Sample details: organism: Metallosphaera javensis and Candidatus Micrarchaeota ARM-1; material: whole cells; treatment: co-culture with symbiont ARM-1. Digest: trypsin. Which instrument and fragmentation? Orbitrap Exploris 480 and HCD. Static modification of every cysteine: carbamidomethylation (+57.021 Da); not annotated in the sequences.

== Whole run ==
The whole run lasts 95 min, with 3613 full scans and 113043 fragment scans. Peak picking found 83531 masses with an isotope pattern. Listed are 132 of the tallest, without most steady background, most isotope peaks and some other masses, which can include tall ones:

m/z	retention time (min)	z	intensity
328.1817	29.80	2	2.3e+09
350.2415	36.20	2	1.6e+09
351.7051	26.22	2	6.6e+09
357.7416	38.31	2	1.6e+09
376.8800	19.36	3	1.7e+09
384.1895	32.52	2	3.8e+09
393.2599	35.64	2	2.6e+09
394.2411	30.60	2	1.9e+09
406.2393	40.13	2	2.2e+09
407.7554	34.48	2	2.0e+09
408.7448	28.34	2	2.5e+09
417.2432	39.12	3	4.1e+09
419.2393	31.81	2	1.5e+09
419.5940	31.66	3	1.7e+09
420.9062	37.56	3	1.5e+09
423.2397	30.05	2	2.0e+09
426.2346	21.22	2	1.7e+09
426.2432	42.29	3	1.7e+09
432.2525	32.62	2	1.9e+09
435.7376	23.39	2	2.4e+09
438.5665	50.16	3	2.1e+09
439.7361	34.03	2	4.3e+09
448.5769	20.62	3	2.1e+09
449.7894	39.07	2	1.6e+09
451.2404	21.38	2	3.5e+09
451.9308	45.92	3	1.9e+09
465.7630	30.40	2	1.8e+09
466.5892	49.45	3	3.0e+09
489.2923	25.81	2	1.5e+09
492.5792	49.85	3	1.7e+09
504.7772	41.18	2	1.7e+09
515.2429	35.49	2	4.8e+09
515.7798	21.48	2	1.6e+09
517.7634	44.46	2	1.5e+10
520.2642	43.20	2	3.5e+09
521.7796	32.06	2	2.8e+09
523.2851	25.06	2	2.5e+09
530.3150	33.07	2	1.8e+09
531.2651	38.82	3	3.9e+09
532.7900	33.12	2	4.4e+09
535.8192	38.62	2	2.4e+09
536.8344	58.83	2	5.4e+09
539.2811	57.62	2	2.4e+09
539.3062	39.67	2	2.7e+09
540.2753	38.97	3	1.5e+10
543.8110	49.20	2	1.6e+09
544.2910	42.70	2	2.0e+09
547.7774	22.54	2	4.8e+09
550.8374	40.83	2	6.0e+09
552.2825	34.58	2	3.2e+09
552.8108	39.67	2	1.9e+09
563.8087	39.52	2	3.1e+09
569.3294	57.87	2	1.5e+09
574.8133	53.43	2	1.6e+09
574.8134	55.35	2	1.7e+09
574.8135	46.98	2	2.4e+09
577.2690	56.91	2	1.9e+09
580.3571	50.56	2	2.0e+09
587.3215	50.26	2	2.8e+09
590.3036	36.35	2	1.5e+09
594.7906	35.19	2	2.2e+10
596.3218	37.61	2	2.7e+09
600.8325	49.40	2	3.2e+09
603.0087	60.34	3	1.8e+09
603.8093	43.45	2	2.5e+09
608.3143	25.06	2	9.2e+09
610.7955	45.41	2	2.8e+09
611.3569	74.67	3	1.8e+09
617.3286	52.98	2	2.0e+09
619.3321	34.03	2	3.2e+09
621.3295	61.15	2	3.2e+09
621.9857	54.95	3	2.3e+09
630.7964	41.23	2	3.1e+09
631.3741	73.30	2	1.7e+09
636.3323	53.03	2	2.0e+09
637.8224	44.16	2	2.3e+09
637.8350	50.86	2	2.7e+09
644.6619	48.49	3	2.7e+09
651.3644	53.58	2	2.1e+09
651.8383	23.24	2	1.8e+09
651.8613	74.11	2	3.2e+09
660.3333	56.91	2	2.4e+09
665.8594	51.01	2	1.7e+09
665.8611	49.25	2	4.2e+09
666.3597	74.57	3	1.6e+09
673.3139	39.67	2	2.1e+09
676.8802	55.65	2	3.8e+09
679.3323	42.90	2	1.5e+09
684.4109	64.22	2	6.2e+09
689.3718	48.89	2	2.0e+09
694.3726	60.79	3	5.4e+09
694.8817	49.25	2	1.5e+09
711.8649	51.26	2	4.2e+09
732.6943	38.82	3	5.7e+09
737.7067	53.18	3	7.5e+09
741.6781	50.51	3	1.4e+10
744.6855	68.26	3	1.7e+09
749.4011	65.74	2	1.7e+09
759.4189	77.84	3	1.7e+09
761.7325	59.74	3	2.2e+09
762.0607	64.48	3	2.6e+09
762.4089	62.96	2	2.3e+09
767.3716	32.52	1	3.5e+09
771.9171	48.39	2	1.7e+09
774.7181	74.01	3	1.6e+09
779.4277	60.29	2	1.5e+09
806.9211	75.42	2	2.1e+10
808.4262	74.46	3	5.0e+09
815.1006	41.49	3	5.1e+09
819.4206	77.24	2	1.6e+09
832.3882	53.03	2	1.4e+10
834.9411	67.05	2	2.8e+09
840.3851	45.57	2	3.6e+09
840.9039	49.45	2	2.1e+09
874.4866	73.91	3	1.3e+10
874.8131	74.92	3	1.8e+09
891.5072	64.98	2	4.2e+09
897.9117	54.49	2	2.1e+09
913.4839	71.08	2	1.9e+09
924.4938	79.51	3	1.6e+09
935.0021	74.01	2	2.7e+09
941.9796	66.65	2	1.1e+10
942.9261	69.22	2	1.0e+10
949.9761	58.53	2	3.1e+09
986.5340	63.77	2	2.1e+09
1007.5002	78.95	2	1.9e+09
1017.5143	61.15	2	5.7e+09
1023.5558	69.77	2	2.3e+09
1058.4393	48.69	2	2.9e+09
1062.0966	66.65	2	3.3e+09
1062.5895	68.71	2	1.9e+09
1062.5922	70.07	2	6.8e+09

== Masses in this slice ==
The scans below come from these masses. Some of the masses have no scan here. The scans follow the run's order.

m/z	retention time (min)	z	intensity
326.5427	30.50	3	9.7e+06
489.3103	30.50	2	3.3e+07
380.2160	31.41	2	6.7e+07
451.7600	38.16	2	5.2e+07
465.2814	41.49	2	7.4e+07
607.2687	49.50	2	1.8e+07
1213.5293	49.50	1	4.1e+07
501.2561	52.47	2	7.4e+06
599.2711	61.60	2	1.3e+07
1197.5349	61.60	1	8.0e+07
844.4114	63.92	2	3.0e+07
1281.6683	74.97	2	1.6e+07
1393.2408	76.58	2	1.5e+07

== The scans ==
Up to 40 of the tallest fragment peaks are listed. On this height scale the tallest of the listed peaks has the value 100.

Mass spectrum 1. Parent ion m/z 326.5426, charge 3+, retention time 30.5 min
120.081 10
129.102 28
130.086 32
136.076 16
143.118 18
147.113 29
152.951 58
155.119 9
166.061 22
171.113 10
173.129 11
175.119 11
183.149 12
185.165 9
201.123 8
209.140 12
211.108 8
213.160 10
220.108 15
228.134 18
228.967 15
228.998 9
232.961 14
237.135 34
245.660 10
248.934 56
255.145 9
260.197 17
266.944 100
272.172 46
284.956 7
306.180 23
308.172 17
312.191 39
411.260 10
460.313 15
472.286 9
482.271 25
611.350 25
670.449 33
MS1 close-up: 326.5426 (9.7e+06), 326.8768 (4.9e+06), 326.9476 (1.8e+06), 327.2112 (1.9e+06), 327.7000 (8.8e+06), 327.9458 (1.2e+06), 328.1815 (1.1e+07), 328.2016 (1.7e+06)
Identified fragments:
y6 670.45
y1-NH3 130.09
y1 147.11
y1-H2O 129.10
a2 143.12
y2 260.20
b3 308.17
y4 460.31
b2 171.11
Candidate sequences:
1. AVHPISLLK (99%)

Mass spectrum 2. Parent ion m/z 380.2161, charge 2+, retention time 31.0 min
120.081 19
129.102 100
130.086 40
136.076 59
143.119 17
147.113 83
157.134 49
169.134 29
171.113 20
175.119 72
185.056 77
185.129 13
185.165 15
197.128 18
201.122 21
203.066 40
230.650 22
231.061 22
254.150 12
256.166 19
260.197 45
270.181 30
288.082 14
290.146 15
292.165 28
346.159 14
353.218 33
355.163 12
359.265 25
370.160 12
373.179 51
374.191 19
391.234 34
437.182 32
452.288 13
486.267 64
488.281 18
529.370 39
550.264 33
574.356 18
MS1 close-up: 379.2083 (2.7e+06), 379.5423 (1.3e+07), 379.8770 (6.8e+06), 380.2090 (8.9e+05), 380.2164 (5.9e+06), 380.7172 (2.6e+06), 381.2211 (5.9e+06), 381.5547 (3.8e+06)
Identified fragments:
y1-H2O 129.10
y1 147.11
y2 260.20
y1-NH3 130.09
a2 203.07
y5 529.37
int(GLV) 270.18
y3 359.27
b2 231.06
b3 288.08
Candidate sequences:
1. DDGLVLK (99%)

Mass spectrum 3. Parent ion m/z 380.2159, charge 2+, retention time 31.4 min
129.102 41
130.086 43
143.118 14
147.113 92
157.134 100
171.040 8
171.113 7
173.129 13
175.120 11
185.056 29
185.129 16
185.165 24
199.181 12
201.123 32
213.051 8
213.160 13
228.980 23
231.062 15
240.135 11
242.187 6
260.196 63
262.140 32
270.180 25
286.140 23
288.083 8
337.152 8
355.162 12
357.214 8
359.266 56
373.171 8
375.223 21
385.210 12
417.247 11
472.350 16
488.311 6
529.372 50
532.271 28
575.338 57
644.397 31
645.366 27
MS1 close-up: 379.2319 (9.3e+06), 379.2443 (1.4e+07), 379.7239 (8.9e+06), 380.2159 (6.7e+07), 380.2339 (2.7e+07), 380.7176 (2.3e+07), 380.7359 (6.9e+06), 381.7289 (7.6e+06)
The same precursor as scan 2 and at about the same time. Shared peaks include that scan's b2, b3, y1, y2, y3 and y5.
Identified fragments:
y1 147.11
y2 260.20
y3 359.27
y5 529.37
y1-NH3 130.09
y1-H2O 129.10
y6 644.40
int(GLV) 270.18
int(DGL) 286.14
y4 472.35
b2 231.06
int(DGLV) 385.21
b2-H2O 213.05
b3 288.08
y2-H2O 242.19
Candidate sequences:
1. DDGLVLK (99%)

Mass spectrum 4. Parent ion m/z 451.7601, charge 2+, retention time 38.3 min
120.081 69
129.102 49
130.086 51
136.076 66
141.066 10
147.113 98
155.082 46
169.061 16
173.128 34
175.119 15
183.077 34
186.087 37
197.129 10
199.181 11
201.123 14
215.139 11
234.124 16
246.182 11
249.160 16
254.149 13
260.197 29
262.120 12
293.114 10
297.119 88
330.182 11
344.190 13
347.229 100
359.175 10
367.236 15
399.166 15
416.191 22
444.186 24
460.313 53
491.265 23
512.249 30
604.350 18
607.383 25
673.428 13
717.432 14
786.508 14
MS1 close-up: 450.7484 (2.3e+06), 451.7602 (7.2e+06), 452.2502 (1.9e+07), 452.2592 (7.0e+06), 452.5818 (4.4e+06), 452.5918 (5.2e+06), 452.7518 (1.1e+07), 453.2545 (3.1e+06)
Identified fragments:
y1 147.11
y1-NH3 130.09
y1-H2O 129.10
b2 186.09
y4 491.27
y5 604.35
b2-NH3 169.06
y6 717.43
y2 246.18
int(INM) 359.18
Candidate sequences:
1. ANLINMVK (90%)

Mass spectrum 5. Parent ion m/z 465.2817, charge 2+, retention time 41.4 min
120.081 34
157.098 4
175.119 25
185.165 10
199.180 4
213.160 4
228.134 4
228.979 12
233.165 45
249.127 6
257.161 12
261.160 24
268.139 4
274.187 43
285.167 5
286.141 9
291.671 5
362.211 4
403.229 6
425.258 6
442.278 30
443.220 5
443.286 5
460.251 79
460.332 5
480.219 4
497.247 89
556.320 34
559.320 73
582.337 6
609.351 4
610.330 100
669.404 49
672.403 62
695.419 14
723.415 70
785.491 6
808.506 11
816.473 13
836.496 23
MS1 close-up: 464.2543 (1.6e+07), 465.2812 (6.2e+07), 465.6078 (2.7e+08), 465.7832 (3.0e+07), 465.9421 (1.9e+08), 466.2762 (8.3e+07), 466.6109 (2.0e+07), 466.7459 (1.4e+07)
Identified fragments:
y6 669.40
a2 233.17
y2 274.19
y5 556.32
imm F 120.08
y4 442.28
y1 175.12
b2 261.16
y7 816.47
y2-NH3 257.16
Candidate sequences:
1. LFINPAVR (99%)

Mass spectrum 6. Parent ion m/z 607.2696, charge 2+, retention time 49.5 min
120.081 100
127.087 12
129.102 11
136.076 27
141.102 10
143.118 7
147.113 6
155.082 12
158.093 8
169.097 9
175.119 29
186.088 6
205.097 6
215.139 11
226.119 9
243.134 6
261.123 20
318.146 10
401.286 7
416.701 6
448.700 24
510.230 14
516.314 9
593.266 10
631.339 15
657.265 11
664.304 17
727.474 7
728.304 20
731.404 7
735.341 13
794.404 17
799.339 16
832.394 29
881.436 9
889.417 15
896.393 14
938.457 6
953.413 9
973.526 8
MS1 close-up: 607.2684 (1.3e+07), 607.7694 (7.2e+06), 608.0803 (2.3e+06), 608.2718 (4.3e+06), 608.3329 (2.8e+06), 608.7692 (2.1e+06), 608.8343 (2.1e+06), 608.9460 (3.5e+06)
Identified fragments:
imm F 120.08
y8-CH4SO 832.39
y1 175.12
imm Y 136.08
y8^2 448.70
b2 261.12
y6 728.30
y6-CH4SO 664.30
y7 799.34
y9-CH4SO 889.42
y4 510.23
y8 896.39
y7-CH4SO 735.34
int(GP-CO) 127.09
int(GP) 155.08
y5 657.27
int(PA-CO) 141.10
b3 318.15
y5-CH4SO 593.27
int(GPA) 226.12
int(PA) 169.10
y9 953.41
y1-NH3 158.09
y8-CH4SO^2 416.70
int(FG) 205.10
Candidate sequences:
1. (+42.01)-AFGPAAM(+15.99)GYDR (99%)

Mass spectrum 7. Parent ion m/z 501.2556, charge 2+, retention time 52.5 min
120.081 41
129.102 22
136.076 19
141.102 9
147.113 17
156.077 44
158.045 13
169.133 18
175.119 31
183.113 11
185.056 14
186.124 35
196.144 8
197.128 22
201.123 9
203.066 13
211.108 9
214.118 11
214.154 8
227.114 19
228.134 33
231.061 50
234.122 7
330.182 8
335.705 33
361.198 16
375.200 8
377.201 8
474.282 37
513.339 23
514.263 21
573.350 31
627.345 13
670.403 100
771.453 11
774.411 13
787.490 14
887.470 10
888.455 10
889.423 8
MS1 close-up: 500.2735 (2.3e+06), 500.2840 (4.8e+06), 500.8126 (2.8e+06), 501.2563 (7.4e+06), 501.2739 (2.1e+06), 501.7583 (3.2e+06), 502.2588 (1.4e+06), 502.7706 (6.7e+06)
Identified fragments:
y5 670.40
b2 231.06
y3 474.28
y5^2 335.71
y4 573.35
y1 175.12
y2 361.20
a2 203.07
y6 771.45
Candidate sequences:
1. DDTPVIWR (99%)

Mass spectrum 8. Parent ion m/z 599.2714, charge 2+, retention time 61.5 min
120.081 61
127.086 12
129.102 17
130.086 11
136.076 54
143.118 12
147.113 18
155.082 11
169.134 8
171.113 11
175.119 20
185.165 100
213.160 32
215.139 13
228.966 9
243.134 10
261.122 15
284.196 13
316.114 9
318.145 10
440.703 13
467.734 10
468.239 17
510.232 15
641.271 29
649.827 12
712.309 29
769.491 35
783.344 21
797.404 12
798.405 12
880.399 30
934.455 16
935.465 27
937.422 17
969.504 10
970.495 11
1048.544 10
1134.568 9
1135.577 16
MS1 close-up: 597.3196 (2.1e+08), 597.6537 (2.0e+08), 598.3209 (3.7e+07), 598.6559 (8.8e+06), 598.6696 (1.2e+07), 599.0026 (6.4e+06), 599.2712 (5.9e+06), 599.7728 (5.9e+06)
Relative to scan 6, the neutral mass is about 16.00 Da lighter. The peaks in common include that scan's b2, b3, y1 and y4. Shifted by that mass, divided by the ion's charge: that scan's y5 to 641.27, y6 to 712.31, y7 to 783.34, y8 to 880.40, y8^2 to 440.70.
Identified fragments:
imm F 120.08
imm Y 136.08
y8 880.40
y5 641.27
y6 712.31
y7 783.34
y1 175.12
y9 937.42
b2 261.12
y4 510.23
y8^2 440.70
b3 318.15
Candidate sequences:
1. (+42.01)-AFGPAAMGYDR (99%)

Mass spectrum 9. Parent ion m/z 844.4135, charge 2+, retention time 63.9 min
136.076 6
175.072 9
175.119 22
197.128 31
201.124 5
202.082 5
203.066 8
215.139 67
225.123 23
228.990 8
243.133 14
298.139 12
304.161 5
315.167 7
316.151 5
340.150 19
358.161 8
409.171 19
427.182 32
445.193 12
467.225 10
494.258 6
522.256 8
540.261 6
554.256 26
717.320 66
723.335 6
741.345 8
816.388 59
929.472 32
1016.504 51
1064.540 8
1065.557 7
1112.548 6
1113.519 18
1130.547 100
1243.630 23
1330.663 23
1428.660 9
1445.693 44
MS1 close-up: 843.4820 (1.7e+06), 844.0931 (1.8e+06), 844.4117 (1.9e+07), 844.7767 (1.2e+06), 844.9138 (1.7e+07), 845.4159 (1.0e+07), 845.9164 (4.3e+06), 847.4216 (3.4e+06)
Identified fragments: no assignments
Candidate sequences: unidentified

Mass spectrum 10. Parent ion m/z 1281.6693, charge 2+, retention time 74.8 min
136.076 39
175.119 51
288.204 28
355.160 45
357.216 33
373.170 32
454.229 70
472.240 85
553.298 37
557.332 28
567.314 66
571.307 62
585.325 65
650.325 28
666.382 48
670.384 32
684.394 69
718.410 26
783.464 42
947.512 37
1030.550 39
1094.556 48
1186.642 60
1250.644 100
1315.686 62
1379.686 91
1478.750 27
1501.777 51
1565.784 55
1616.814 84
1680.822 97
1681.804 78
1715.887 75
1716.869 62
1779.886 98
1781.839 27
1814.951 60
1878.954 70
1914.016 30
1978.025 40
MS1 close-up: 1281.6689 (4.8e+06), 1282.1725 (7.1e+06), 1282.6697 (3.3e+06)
Identified fragments:
y11 1250.64
y16 1779.89
y15 1680.82
y12 1379.69
b5 472.24
y15-CH4SO 1616.81
y16-CH4SO 1715.89
y17 1878.95
b5-H2O 454.23
b7 684.39
b6-H2O 567.31
b6 585.33
b17 1716.87
y12-CH4SO 1315.69
y17-CH4SO 1814.95
y11-CH4SO 1186.64
y14 1565.78
y1 175.12
y9 1094.56
b7-H2O 666.38
b8 783.46
y18 1978.03
y9-CH4SO 1030.55
y8 947.51
int(GSIV) 357.22
int(LDGS) 373.17
y18-CH4SO 1914.02
y2 288.20
a6 557.33
y13 1478.75
y6 718.41
Candidate sequences:
1. VLDGSIVVVDSVEGVM(+15.99)TQTETVLR (99%)

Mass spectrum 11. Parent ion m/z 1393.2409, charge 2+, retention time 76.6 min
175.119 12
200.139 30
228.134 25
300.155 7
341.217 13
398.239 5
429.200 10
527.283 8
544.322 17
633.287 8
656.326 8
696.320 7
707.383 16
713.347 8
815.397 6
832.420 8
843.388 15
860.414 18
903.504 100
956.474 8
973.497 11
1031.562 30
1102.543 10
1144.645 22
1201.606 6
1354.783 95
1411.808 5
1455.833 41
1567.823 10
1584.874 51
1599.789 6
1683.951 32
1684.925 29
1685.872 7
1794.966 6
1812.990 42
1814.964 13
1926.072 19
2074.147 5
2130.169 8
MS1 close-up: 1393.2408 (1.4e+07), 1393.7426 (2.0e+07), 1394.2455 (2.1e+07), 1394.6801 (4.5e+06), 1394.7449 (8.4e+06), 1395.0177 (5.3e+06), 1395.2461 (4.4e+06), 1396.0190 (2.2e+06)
Identified fragments:
y9 903.50
y13 1354.78
y15 1584.87
y17 1812.99
y14 1455.83
y16 1683.95
a2 200.14
y10 1031.56
b2 228.13
y11 1144.65
y18 1926.07
b8 860.41
y6 544.32
y7 707.38
b8-NH3 843.39
b3 341.22
y1 175.12
b9 973.50
int(LGEE) 429.20
b10 1102.54
a8 832.42
b6 656.33
b5 527.28
b9-NH3 956.47
b7 713.35
y20 2130.17
int(LGE) 300.16
b7-NH3 696.32
b11 1201.61
y17-H2O 1794.97
b4 398.24
Candidate sequences:
1. NILGEEGFIEVETPILQPVYGGALAR (99%)

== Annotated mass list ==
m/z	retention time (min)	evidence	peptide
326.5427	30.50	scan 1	AVHPISLLK
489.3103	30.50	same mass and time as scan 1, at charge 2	AVHPISLLK
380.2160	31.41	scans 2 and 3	DDGLVLK
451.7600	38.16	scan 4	ANLINMVK
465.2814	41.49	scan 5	LFINPAVR
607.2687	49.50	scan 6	(+42.01)-AFGPAAM(+15.99)GYDR
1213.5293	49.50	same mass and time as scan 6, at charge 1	(+42.01)-AFGPAAM(+15.99)GYDR
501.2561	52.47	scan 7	DDTPVIWR
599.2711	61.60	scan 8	(+42.01)-AFGPAAMGYDR
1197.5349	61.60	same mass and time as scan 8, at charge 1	(+42.01)-AFGPAAMGYDR
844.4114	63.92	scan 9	unknown
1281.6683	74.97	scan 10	VLDGSIVVVDSVEGVM(+15.99)TQTETVLR
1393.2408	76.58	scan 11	NILGEEGFIEVETPILQPVYGGALAR